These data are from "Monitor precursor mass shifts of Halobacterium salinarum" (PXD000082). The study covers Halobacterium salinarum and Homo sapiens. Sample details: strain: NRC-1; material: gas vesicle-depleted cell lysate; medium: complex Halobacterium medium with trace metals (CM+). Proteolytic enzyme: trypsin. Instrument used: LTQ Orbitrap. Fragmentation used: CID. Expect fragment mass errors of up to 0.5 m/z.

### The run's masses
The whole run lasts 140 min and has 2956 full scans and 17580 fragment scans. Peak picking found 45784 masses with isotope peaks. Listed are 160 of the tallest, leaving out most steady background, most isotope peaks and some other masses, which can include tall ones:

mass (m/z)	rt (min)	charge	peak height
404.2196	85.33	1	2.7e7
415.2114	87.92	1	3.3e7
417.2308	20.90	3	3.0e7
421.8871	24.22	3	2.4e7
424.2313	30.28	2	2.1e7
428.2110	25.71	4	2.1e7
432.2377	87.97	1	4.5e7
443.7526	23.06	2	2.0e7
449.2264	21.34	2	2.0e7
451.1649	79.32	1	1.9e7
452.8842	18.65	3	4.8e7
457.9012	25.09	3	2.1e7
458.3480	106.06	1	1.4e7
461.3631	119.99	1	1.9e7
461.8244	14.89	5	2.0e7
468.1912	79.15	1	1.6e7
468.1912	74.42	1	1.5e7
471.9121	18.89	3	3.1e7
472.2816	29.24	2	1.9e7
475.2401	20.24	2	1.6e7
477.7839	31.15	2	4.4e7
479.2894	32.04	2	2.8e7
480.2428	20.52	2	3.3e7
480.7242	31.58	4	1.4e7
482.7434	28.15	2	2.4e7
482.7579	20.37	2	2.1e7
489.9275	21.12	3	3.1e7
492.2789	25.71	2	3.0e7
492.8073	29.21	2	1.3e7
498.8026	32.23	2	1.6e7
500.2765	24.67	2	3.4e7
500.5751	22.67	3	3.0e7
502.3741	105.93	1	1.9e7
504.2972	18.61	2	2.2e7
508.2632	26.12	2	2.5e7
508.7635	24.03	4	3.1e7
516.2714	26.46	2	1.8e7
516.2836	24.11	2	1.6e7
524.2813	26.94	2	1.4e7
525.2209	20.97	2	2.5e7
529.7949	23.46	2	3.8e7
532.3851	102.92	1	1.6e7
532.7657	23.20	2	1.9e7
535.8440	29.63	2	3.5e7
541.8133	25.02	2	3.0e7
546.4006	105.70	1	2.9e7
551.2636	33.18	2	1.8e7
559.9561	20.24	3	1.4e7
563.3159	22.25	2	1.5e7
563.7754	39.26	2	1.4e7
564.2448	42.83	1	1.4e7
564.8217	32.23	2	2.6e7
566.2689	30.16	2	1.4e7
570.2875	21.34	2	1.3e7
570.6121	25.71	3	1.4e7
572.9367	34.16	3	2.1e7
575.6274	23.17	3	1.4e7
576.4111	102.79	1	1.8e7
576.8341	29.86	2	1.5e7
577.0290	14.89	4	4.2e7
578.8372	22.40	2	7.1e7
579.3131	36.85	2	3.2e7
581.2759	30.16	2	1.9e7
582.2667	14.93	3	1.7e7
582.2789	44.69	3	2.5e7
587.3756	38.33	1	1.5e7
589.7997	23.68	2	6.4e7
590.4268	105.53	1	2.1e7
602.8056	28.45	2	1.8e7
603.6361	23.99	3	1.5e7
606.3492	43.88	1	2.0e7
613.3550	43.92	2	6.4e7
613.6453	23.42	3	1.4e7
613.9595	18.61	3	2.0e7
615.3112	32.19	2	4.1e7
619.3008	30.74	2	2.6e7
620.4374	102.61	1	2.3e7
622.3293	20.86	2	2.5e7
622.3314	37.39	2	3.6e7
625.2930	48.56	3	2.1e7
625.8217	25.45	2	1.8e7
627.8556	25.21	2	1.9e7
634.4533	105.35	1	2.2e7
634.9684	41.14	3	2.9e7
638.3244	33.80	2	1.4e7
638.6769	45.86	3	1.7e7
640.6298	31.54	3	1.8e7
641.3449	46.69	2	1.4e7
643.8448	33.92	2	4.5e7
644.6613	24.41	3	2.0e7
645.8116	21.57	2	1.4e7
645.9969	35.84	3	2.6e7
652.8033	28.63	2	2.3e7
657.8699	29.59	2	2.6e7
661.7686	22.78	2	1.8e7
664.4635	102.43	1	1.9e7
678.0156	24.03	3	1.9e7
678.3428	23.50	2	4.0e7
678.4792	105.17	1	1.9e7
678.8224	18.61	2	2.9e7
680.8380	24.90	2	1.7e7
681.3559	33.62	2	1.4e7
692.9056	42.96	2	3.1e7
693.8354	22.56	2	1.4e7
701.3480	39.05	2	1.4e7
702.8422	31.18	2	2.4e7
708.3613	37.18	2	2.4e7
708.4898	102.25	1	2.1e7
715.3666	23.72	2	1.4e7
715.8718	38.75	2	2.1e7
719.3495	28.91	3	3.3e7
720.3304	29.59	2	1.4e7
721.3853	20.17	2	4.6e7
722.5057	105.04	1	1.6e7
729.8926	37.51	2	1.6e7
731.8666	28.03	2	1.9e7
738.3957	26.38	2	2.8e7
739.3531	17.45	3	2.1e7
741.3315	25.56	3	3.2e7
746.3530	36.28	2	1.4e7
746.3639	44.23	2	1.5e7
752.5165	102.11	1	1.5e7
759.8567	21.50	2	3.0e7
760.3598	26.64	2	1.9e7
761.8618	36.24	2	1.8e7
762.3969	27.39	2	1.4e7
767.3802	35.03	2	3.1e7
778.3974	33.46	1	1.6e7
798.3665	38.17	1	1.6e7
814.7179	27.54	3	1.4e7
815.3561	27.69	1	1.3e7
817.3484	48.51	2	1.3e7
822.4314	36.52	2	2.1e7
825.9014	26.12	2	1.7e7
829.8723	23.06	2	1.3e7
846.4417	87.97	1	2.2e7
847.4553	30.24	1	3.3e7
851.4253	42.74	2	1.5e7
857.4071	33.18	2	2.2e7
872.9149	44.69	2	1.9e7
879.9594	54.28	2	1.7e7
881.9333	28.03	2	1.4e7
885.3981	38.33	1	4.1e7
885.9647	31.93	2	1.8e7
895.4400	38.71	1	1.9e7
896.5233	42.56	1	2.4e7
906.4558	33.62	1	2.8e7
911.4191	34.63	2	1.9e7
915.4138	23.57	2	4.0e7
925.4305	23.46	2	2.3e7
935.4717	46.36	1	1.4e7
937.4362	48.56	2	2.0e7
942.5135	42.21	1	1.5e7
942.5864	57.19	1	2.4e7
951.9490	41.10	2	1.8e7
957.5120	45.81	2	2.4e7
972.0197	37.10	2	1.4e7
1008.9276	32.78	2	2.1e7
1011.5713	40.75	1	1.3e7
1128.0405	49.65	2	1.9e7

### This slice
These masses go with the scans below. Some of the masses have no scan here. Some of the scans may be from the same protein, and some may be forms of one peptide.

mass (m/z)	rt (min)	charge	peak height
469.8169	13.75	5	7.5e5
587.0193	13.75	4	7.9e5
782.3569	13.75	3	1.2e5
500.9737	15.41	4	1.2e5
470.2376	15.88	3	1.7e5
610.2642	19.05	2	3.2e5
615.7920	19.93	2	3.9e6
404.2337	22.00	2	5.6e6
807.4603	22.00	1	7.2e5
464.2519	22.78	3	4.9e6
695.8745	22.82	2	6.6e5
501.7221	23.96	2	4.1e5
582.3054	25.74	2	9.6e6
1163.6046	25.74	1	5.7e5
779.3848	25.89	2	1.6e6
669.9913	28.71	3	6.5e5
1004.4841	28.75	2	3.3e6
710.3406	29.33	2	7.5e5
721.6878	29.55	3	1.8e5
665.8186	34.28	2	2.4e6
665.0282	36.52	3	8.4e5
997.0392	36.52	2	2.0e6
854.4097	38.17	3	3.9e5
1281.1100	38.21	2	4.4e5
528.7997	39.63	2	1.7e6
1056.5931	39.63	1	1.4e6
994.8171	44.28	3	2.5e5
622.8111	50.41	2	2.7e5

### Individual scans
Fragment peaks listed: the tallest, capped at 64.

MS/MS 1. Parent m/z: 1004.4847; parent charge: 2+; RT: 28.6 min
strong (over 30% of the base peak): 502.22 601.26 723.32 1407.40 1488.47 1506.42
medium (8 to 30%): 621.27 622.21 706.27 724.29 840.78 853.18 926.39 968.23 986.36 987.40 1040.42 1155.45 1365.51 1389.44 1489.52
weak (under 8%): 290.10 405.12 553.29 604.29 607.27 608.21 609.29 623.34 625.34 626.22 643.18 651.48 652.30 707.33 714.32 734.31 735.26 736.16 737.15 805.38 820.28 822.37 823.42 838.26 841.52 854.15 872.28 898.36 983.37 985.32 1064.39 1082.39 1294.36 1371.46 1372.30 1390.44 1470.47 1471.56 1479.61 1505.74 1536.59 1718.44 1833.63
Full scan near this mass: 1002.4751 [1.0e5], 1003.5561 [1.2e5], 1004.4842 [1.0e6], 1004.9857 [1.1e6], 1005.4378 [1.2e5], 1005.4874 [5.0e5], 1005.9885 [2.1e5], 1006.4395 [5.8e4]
Match: VLDGSGNPIDGGPDIVPDDR (confident)
From: A-type ATP synthase subunit B (atpB, Q9HNE4)
Interpreted peaks:
y2	290.10
y3	405.12
y4	502.22
y5	601.26
b7-H2O	625.34
b7-NH3	626.22
b7	643.18
y6	714.32
b8-NH3	723.32
b8-NH3+i	724.29
y17²⁺	840.78
b9	853.18
b9+i	854.15
y18²⁺	898.36
y8	926.39
b10	968.23
y9	983.37
y10	1040.42
b12-H2O	1064.39
b12	1082.39
y11	1155.45
b14	1294.36
y13	1365.51
b15-H2O	1389.44
b15	1407.40
y14	1479.61
b16-H2O	1488.47
b16-H2O+i	1489.52
b16	1506.42
y15	1536.59
b19	1833.63

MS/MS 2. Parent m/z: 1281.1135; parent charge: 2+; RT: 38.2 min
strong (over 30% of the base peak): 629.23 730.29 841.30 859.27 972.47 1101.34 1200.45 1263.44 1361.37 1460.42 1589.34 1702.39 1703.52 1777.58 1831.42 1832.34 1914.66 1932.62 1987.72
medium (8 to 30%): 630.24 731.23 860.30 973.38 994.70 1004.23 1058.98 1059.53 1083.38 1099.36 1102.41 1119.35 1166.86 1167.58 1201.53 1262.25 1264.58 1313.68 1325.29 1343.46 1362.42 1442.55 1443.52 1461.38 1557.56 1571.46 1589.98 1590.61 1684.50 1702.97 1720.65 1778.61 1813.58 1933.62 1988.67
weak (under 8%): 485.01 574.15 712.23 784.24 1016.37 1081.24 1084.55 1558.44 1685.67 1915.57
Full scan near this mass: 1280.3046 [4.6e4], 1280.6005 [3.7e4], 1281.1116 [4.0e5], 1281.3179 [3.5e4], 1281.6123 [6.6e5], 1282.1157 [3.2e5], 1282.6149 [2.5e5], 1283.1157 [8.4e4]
Match: VETDEPIGYDEIVEIETPNGDVK (confident)
From: A-type ATP synthase subunit B (atpB, Q9HNE4)
Interpreted peaks:
b5	574.15
y6	629.23
y6+i	630.24
y7-H2O	712.23
y7	730.29
y7+i	731.23
b7	784.24
b8	841.30
y8	859.27
y8+i	860.30
y9	972.47
y9+i	973.38
y18²⁺	994.70
b9	1004.23
y19²⁺	1058.98
y10-H2O	1083.38
y10-H2O+i	1084.55
y10	1101.34
y10+i	1102.41
b10	1119.35
y21²⁺	1166.86
y11	1200.45
y11+i	1201.53
y12	1313.68
b12-H2O	1343.46
b12	1361.37
b12+i	1362.42
y13	1442.55
y13+i	1443.52
b13	1460.42
b13+i	1461.38
y14	1557.56
y14+i	1558.44
b14-H2O	1571.46
b14	1589.34
b15-H2O	1684.50
b15-H2O+i	1685.67
b15	1702.39
y15	1720.65
y16	1777.58
y16+i	1778.61
b16-H2O	1813.58
b16	1831.42
b16+i	1832.34
b17-H2O	1914.66
b17-H2O+i	1915.57
b17	1932.62
b17+i	1933.62
y18	1987.72
y18+i	1988.67

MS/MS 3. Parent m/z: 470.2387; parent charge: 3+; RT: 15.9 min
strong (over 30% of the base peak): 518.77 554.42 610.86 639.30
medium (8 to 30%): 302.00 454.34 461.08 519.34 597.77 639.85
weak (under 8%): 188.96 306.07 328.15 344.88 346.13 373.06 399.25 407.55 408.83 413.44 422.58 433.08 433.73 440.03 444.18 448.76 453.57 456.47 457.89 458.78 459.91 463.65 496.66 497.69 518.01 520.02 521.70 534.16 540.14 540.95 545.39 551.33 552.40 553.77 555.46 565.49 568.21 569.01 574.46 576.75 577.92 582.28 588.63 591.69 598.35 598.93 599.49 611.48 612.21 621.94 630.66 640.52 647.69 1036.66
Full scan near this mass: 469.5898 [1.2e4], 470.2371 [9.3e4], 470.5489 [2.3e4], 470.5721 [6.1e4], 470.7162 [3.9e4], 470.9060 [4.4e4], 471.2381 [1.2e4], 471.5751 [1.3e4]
Match: MGIAPAAADHEAVR (confident)
From: Endonuclease 3 (nthA1, Q9HS56)
Interpreted peaks:
b2	188.96
b3	302.00
y5²⁺	306.07
b4	373.06
y7²⁺	399.25
y9-H2O²⁺	461.08
y10²⁺	518.77
y11²⁺	554.42
b12²⁺	568.21
y12²⁺	610.86
b7	612.21
y13²⁺	639.30

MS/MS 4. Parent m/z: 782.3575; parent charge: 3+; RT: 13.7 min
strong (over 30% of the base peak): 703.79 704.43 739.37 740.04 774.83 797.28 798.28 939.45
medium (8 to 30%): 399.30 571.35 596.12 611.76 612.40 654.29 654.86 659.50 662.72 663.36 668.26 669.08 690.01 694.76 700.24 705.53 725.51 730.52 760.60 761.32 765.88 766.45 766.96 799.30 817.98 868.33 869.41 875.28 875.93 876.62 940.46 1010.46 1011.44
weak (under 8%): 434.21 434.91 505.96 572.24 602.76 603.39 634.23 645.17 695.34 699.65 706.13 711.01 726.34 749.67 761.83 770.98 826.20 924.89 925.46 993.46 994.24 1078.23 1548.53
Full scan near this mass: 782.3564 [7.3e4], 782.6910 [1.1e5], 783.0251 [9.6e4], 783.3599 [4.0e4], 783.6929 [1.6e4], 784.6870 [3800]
Match: VMEHVDDHDSGIAAAPEHASTR (confident)
From: HAD superfamily hydrolase (VNG_0447H, Q9HS18)
Interpreted peaks:
y7²⁺	399.30
y4	434.21
y8²⁺	434.91
y10²⁺	505.96
y5	571.35
y5+i	572.24
b5	596.12
b11-H2O²⁺	602.76
b11²⁺	611.76
y13²⁺	634.23
b12-H2O²⁺	659.50
y19³⁺	662.72
b12²⁺	668.26
b13-H2O²⁺	694.76
y6	700.24
b13²⁺	703.79
b14-H2O²⁺	730.52
b14²⁺	739.37
y15²⁺	760.60
b15-H2O²⁺	765.88
b15²⁺	774.83
y7	797.28
y7+i	798.28
y16²⁺	817.98
b7	826.20
y8	868.33
y8+i	869.41
y17²⁺	875.28
y18²⁺	924.89
y9	939.45
y9+i	940.46
y10	1010.46
y10+i	1011.44
b9	1078.23
b15	1548.53

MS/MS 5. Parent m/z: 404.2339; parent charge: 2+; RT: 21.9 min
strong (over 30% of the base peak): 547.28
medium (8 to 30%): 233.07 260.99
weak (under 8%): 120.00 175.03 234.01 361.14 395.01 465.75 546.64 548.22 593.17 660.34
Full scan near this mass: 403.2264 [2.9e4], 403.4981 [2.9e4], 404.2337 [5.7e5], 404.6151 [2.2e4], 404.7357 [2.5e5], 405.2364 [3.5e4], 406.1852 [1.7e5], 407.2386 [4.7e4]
Match: FLGETLK (confident)
From: A-type ATP synthase subunit B (atpB, Q9HNE4) (or a close relative)
Interpreted peaks:
a2	233.07
b2	260.99
y3	361.14
y5	547.28
b5	548.22
y6	660.34

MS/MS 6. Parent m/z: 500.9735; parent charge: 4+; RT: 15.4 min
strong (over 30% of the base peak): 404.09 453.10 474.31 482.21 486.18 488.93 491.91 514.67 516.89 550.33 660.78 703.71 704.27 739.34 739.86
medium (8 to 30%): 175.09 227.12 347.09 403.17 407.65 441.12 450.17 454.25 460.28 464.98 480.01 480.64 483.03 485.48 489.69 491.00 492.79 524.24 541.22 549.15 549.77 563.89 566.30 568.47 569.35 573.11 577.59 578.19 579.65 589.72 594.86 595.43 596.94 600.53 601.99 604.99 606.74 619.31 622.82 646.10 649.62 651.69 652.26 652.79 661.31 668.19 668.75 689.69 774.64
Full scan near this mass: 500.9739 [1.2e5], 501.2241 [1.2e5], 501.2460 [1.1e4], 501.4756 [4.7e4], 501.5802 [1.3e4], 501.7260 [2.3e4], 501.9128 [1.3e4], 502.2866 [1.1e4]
Against scan 4, this peptide measures about 344.19 Da lighter. The peaks in common include that scan's b12²⁺, b13²⁺ and b14²⁺. Shifted by that mass, divided by the ion's charge: that scan's y5 to 227.12 (y2 here), y7 to 453.10 (y4 here), y8 to 524.24 (y5 here), y9 to 595.43 (y6 here), y16²⁺ to 646.10 (y13²⁺ here).
Match: VMEHVDDHDSGIAAAPEHA (likely)
From: HAD superfamily hydrolase (VNG_0447H, Q9HS18), if the peptide is right
Interpreted peaks:
y2	227.12
y4	453.10
y4+i	454.25
b8²⁺	482.21
y5	524.24
y6	595.43
y13²⁺	646.10
b12²⁺	668.19
b13²⁺	704.27
b14²⁺	739.34

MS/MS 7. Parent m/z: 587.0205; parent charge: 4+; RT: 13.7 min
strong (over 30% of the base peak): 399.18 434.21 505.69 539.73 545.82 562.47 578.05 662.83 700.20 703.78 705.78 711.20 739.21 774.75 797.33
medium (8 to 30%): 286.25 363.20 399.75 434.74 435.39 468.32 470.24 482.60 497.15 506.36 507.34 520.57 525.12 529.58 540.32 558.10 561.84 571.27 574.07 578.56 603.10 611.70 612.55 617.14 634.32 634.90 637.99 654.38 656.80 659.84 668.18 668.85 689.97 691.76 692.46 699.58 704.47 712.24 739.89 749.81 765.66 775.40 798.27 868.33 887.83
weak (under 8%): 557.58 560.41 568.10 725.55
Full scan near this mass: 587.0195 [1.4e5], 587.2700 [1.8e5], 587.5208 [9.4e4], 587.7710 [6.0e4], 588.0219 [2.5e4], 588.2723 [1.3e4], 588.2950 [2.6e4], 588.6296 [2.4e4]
Same neutral mass as scan 4, in a different charge state and at about the same time. Recurring here: that scan's y5, y6, y7, y7²⁺, y8, y10²⁺, y13²⁺ and y19³⁺.
Match: VMEHVDDHDSGIAAAPEHASTR (confident)
From: HAD superfamily hydrolase (VNG_0447H, Q9HS18)
Interpreted peaks:
y5²⁺	286.25
y3	363.20
y7²⁺	399.18
y4	434.21
b4	497.15
y10²⁺	505.69
b9²⁺	539.73
y16³⁺	545.82
y11²⁺	562.47
a5	568.10
y5	571.27
b11²⁺	611.70
y13²⁺	634.32
y19³⁺	662.83
b12²⁺	668.18
y14²⁺	691.76
y6	700.20
b13²⁺	703.78
y20³⁺	705.78
b6	711.20
b6+i	712.24
b14²⁺	739.21
b15²⁺	774.75
y7	797.33
y7+i	798.27
y8	868.33
b17²⁺	887.83

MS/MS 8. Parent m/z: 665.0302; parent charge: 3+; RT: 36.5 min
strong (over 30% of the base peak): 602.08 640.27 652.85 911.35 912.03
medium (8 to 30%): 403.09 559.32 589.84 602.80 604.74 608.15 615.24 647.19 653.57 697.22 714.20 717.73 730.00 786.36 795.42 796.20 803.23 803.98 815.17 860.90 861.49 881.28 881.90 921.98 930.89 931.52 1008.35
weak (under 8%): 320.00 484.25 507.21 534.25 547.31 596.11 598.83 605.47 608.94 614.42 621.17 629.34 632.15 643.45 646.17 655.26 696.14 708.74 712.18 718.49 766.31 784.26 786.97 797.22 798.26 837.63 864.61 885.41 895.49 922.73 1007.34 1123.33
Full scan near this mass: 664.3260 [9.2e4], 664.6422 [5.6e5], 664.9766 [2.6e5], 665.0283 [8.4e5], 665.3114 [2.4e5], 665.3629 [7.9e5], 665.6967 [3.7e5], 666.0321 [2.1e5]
Match: DLNSQGVTPPVNVLPSLSR (likely)
From: A-type ATP synthase subunit B (atpB, Q9HNE4), if the peptide is right
Interpreted peaks:
y5	559.32
y11²⁺	589.84
b12-H2O²⁺	602.80
b6	615.24
y12²⁺	640.27
y6-NH3	655.26
b7-H2O	696.14
b7-NH3	697.22
b7	714.20
b14²⁺	717.73
b15²⁺	766.31
b8-NH3	798.26
b8	815.17
y8	885.41
b9	912.03

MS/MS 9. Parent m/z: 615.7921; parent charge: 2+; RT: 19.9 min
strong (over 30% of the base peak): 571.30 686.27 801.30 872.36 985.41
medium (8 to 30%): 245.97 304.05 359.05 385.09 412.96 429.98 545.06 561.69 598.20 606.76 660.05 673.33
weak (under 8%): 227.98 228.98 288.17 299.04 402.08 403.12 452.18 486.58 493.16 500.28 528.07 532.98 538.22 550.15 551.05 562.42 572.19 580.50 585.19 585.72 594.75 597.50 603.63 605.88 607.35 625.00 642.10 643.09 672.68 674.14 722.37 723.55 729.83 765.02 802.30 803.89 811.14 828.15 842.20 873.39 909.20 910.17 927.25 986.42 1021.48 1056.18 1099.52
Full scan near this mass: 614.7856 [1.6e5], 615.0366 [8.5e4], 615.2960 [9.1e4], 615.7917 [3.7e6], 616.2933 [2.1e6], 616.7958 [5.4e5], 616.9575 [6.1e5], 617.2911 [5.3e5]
Match: MNLADDPAVER (confident)
From: A-type ATP synthase subunit B (atpB, Q9HNE4)
Interpreted peaks:
b2-H2O	227.98
b2-NH3	228.98
b2	245.97
y2	304.05
b3	359.05
y3-H2O	385.09
a4	402.08
y3	403.12
b4-NH3	412.96
b4	429.98
y9²⁺	493.16
b5-NH3	528.07
b5	545.06
y10²⁺	550.15
y5	571.30
y5+i	572.19
prec-H2O²⁺	606.76
b6-H2O	642.10
b6-NH3	643.09
b6	660.05
y6	686.27
y7	801.30
y7+i	802.30
b8	828.15
y8	872.36
y8+i	873.39
b9	927.25
y9	985.41
y9+i	986.42
y10	1099.52

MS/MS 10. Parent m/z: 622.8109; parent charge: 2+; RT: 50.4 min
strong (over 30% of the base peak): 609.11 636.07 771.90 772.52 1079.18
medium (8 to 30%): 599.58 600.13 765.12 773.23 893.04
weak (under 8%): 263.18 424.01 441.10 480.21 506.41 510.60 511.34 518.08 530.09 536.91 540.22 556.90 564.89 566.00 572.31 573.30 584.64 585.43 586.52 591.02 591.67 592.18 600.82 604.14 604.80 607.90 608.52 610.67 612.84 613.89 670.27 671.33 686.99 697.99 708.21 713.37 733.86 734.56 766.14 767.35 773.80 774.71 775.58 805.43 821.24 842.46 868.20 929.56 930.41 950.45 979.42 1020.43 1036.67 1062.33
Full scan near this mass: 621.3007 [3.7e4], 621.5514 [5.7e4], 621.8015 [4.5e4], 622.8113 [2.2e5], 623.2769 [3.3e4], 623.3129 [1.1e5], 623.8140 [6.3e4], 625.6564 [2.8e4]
Match: no reliable match

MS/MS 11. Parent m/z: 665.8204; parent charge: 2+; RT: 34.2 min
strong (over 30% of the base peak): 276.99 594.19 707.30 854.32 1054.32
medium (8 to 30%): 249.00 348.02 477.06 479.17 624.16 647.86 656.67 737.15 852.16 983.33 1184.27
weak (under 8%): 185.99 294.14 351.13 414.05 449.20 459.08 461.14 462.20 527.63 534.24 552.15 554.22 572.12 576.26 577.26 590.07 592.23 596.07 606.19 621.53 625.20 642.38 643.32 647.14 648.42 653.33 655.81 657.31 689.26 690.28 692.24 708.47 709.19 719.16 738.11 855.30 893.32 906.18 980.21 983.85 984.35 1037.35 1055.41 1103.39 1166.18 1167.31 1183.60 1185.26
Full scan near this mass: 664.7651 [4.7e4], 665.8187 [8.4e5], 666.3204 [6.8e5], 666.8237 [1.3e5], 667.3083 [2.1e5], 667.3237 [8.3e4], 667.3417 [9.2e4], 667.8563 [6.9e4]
Match: FEAEFIDQGFK (confident)
From: A-type ATP synthase subunit B (atpB, Q9HNE4)
Interpreted peaks:
a2	249.00
b2	276.99
y2	294.14
b3	348.02
y3	351.13
b4-H2O	459.08
y4-H2O	461.14
y4-NH3	462.20
b4	477.06
y4	479.17
y9²⁺	527.63
y10²⁺	592.23
y5	594.19
a5	596.07
b5-H2O	606.19
b5	624.16
b5+i	625.20
prec-H2O²⁺	656.67
y6-H2O	689.26
y6	707.30
y6+i	708.47
a6	709.19
b6-H2O	719.16
b6	737.15
b6+i	738.11
b7	852.16
y7	854.32
y7+i	855.30
b8	980.21
y8	983.33
y9	1054.32
y9+i	1055.41
b10	1184.27
b10+i	1185.26

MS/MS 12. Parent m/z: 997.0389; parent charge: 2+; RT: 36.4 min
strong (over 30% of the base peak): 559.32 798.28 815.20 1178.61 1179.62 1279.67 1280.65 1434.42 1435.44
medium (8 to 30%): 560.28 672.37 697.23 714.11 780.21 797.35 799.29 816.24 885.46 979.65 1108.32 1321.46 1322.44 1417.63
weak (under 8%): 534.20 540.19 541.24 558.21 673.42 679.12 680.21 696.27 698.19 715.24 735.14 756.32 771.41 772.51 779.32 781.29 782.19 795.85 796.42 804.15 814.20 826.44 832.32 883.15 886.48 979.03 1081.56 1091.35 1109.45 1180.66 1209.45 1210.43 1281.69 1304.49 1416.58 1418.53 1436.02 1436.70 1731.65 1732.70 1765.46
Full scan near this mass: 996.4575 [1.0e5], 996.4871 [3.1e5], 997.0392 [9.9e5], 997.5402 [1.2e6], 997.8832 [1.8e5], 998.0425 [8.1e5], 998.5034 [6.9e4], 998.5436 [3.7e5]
Match: DLNSQGVTPPVNVLPSLSR (confident)
From: A-type ATP synthase subunit B (atpB, Q9HNE4)
Interpreted peaks:
b5-H2O	540.19
b5	558.21
y5	559.32
y5+i	560.28
y6	672.37
y6+i	673.42
b7-H2O	696.27
b7-NH3	697.23
b7-NH3+i	698.19
b7	714.11
b7+i	715.24
y7	771.41
b8-H2O	797.35
b8-NH3	798.28
b8-NH3+i	799.29
b8	815.20
b8+i	816.24
y8	885.46
y8+i	886.48
y10	1081.56
b11-NH3	1091.35
b11	1108.32
b11+i	1109.45
y11	1178.61
y11+i	1179.62
y12	1279.67
y12+i	1280.65
b13-NH3	1304.49
b13	1321.46
b13+i	1322.44
b14-H2O	1416.58
b14-NH3 or y14-H2O	1417.63
b14	1434.42
y14	1435.44
b17	1731.65
b17+i	1732.70

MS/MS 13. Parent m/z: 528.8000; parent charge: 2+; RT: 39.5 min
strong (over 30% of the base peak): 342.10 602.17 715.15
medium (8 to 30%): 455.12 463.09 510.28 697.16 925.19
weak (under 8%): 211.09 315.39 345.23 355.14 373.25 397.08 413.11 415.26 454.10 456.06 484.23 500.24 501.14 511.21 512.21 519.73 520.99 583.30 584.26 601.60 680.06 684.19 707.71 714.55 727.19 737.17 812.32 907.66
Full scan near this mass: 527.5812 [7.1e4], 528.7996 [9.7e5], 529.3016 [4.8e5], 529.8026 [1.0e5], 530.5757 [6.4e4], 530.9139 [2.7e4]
Match: EGSVTQIPIL (confident)
From: A-type ATP synthase subunit B (atpB, Q9HNE4)
Interpreted peaks:
y3	342.10
b4	373.25
y4	455.12
prec-H2O²⁺	519.73
b6-H2O	584.26
b6	602.17
y6	684.19
b7-H2O	697.16
b7	715.15
b9	925.19

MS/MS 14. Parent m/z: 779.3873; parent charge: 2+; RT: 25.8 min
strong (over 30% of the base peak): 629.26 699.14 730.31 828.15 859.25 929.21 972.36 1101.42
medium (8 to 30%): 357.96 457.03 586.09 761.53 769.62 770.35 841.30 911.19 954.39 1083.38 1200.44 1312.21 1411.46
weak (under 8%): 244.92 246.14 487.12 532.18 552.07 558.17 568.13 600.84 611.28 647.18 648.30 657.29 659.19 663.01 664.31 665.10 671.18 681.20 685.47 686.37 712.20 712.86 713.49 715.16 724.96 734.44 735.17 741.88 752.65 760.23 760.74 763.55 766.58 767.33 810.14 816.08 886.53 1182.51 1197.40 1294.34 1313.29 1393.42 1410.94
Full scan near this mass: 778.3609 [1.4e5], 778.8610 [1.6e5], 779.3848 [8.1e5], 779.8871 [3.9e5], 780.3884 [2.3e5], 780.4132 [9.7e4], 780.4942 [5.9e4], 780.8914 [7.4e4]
Relative to scan 2, the neutral mass is about 1003.45 Da lighter. Recurring here: scan 2's y6, y7, y8, y9, y10 and y11. Moved by the same mass: scan 2's b12 to 357.96 (b3 here), b13 to 457.03 (b4 here), b14 to 586.09 (b5 here), b15 to 699.14 (b6 here), b16 to 828.15 (b7 here).
Match: DEIVEIETPNGDVK (confident)
From: A-type ATP synthase subunit B (atpB, Q9HNE4)
Interpreted peaks:
b2	244.92
b3	357.96
b4	457.03
y5	532.18
a5	558.17
b5-H2O	568.13
b5	586.09
y11²⁺	600.84
y6	629.26
y12²⁺	657.29
a6	671.18
b6-H2O	681.20
b6	699.14
y7-H2O	712.20
y7	730.31
prec-H2O²⁺	770.35
b7-H2O	810.14
b7	828.15
y8-H2O	841.30
y8	859.25
b8-H2O	911.19
b8	929.21
y9-H2O	954.39
y9	972.36
y10-H2O	1083.38
y10	1101.42
y11-H2O	1182.51
b11	1197.40
y11	1200.44
b12-H2O	1294.34
b13-H2O	1393.42
b13	1411.46

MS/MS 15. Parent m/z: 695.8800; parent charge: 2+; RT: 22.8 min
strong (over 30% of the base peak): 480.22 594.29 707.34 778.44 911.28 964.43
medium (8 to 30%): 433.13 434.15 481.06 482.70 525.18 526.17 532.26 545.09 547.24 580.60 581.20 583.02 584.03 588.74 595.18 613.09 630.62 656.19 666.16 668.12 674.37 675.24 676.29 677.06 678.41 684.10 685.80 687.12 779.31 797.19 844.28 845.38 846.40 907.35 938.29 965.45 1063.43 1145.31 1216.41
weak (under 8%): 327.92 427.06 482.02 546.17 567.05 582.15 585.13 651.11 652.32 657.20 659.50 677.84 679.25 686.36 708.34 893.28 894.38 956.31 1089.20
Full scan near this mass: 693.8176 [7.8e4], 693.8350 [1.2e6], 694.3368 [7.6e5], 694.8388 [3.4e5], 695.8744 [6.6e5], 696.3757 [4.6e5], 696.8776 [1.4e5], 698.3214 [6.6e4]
Match: VDIVGEAINPHAR (probable)
From: A-type ATP synthase subunit B (atpB, Q9HNE4)
Interpreted peaks:
b3	327.92
b4	427.06
y4	480.22
y4+i	481.06
y9²⁺	482.70
y10²⁺	532.26
y11²⁺	588.74
y5	594.29
b6	613.09
b7-H2O	666.16
b7	684.10
y6	707.34
y6+i	708.34
y7	778.44
b8	797.19
b9-H2O	893.28
b9-NH3	894.38
y8	907.35
b9	911.28
y9	964.43
y9+i	965.45
y10	1063.43
b11	1145.31
b12	1216.41

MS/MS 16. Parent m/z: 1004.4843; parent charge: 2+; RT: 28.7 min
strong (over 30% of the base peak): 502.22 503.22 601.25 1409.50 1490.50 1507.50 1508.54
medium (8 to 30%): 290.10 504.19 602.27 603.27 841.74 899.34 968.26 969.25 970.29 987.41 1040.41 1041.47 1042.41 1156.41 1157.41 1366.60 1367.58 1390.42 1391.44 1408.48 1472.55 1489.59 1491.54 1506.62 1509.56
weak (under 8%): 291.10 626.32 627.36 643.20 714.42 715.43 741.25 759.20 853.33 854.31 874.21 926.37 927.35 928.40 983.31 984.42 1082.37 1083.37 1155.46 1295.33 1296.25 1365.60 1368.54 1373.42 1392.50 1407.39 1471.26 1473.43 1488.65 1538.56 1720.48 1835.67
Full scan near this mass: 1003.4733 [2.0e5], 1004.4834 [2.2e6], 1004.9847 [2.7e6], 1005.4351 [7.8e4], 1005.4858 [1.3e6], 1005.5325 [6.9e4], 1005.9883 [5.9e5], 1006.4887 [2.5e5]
The same precursor as scan 1 and at about the same time. Shared peaks include that scan's y4, y5, y6, y8, y9, y10, y11 and y13.
Match: VLDGSGNPIDGGPDIVPDDR (probable)
From: A-type ATP synthase subunit B (atpB, Q9HNE4)
Interpreted peaks:
y2	290.10
y4	502.22
y5	601.25
b7	643.20
y6	714.42
b9	853.33
y8	926.37
b10	968.26
y9	983.31
y9+i	984.42
y10	1040.41
b12	1082.37
y11	1155.46
y13	1365.60
b16-H2O	1488.65
b16-NH3	1489.59
b16	1506.62

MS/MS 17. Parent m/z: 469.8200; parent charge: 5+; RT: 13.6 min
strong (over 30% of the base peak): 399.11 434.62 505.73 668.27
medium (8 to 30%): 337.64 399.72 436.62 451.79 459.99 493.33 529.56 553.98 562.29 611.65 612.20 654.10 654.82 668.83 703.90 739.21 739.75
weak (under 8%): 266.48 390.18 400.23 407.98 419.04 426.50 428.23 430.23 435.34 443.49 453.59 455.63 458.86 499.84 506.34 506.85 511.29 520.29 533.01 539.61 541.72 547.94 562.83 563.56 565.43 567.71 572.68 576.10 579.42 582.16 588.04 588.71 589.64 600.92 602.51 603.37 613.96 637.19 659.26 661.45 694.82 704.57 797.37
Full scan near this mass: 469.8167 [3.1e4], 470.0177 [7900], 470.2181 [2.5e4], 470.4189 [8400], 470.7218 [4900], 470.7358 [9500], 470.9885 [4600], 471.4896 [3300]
Same neutral mass as scan 7, in a different charge state and at about the same time. Shared peaks include that scan's b12²⁺, b13²⁺, y7, y7²⁺, y10²⁺ and y11²⁺.
Match: VMEHVDDHDSGIAAAPEHASTR (likely)
From: HAD superfamily hydrolase (VNG_0447H, Q9HS18), if the peptide is right
Interpreted peaks:
y7²⁺	399.11
y8²⁺ or y4	434.62
b14³⁺	493.33
y10²⁺	505.73
y11²⁺	562.29
b11²⁺	612.20
b12²⁺	668.27
b13²⁺	703.90
b14²⁺	739.75
y7	797.37

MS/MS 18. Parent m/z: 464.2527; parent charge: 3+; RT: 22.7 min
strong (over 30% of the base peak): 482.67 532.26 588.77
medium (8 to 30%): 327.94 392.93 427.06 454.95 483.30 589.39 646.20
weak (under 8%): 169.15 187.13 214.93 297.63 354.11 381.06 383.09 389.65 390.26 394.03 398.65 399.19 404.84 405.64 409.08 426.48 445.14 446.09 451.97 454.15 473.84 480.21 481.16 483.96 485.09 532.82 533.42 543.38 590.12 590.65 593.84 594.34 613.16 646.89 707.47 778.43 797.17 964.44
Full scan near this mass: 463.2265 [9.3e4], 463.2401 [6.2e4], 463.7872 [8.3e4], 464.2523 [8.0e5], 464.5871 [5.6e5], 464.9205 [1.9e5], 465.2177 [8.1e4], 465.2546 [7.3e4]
Same neutral mass as scan 15, in a different charge state and at about the same time. Recurring here: scan 15's b3, b4, b8, y4, y5, y9²⁺, y10²⁺ and y11²⁺.
Match: VDIVGEAINPHAR (confident)
From: A-type ATP synthase subunit B (atpB, Q9HNE4)
Interpreted peaks:
a2	187.13
b2	214.93
b3	327.94
y6²⁺	354.11
y7²⁺	389.65
y11³⁺	392.93
b4-H2O	409.08
b4	427.06
y8²⁺	454.15
y4	480.21
y4+i	481.16
y9²⁺	482.67
y10²⁺	532.26
y11²⁺	588.77
y5	594.34
y12²⁺	646.20
b8	797.17

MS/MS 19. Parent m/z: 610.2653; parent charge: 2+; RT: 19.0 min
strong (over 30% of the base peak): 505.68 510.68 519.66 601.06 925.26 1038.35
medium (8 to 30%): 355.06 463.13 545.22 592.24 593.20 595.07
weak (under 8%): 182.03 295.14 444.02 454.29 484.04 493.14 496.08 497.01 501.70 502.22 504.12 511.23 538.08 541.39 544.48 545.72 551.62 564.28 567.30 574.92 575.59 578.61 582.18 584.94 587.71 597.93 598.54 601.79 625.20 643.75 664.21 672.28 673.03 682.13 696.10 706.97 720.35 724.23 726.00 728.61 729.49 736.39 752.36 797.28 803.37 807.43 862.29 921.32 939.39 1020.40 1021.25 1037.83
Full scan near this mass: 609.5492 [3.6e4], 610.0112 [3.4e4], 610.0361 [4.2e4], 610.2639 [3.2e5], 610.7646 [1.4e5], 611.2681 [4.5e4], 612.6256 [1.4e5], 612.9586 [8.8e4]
Match: ADHGDVSDQLY (confident)
From: A-type ATP synthase subunit B (atpB, Q9HNE4)
Interpreted peaks:
y1	182.03
y2	295.14
b9²⁺	463.13
b5	496.08
b10-H2O²⁺	510.68
b10²⁺	519.66
y4	538.08
b6	595.07
prec-H2O²⁺	601.06
y5	625.20
b7-H2O	664.21
b7	682.13
y6	724.23
b8	797.28
b9	925.26
b10-H2O	1020.40
b10-NH3	1021.25
b10	1038.35

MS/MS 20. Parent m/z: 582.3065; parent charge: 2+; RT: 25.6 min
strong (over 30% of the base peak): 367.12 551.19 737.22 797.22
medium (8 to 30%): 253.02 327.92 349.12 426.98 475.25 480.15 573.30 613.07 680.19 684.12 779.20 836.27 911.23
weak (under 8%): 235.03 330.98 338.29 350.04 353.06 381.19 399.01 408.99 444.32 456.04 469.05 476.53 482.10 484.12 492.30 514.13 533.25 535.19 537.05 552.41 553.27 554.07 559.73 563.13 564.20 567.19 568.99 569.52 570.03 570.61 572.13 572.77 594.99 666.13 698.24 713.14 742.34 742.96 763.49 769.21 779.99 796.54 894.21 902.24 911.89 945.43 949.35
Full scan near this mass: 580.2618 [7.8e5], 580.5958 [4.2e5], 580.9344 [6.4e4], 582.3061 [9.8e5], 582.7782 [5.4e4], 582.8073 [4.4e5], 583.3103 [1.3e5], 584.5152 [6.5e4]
Compared with scan 18, this peptide measures about 227.14 Da lighter. The peaks in common include scan 18's b3, b4 and b8. Shifted by that mass, divided by the ion's charge: scan 18's y4 to 253.02 (y2 here), y5 to 367.12 (y3 here), y11²⁺ to 475.25 (y9²⁺ here).
Match: VDIVGEAINPH (confident)
From: A-type ATP synthase subunit B (atpB, Q9HNE4)
Interpreted peaks:
y2-H2O	235.03
y2	253.02
b3	327.92
y3-H2O	349.12
y3	367.12
b4-H2O	408.99
b4	426.98
y9²⁺	475.25
y4	480.15
b5	484.12
y5	551.19
prec-H2O²⁺	573.30
b6	613.07
b7-H2O	666.13
y6	680.19
b7	684.12
y7	737.22
b8-H2O	779.20
b8	797.22
y8	836.27
b9-NH3	894.21
b9	911.23
y9	949.35

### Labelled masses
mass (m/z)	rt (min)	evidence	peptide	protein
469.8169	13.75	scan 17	VMEHVDDHDSGIAAAPEHASTR (uncertain)	HAD superfamily hydrolase (Q9HS18), if the peptide is right
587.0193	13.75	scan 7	VMEHVDDHDSGIAAAPEHASTR	HAD superfamily hydrolase (Q9HS18)
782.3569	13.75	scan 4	VMEHVDDHDSGIAAAPEHASTR	HAD superfamily hydrolase (Q9HS18)
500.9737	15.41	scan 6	VMEHVDDHDSGIAAAPEHA (uncertain)	HAD superfamily hydrolase (Q9HS18), if the peptide is right
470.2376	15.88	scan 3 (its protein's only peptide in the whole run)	MGIAPAAADHEAVR	nthA1 (rests on one peptide)
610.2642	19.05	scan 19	ADHGDVSDQLY	atpB
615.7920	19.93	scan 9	MNLADDPAVER	atpB
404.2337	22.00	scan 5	FLGETLK	atpB (or a close relative)
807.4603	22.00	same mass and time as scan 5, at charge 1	FLGETLK	atpB (or a close relative)
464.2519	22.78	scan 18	VDIVGEAINPHAR	atpB
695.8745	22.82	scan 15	VDIVGEAINPHAR	atpB
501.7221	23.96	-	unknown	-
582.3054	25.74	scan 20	VDIVGEAINPH	atpB
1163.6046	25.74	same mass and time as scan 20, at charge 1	VDIVGEAINPH	atpB
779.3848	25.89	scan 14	DEIVEIETPNGDVK	atpB
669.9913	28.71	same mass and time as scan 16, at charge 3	VLDGSGNPIDGGPDIVPDDR	atpB
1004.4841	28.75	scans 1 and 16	VLDGSGNPIDGGPDIVPDDR	atpB
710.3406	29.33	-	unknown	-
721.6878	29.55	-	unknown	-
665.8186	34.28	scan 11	FEAEFIDQGFK	atpB
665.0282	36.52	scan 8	DLNSQGVTPPVNVLPSLSR (uncertain)	atpB, if the peptide is right
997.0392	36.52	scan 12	DLNSQGVTPPVNVLPSLSR	atpB
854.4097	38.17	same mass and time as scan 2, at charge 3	VETDEPIGYDEIVEIETPNGDVK	atpB
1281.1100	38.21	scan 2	VETDEPIGYDEIVEIETPNGDVK	atpB
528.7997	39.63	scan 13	EGSVTQIPIL	atpB
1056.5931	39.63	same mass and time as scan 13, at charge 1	EGSVTQIPIL	atpB
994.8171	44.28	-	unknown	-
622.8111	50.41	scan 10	unknown	-

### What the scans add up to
- Scans 1, 2, 5, 9, 11, 12, 13, 14, 15, 16, 18, 19 and 20: 11 peptides of A-type ATP synthase subunit B (atpB, Q9HNE4). These scans cover residues 17-39, 70-76, 87-119, 217-227, 301-310, 338-356, 369-379 and 414-424 of its 471 residues. 1 of the peptides could also come from a close relative. Scan 8 may belong here too.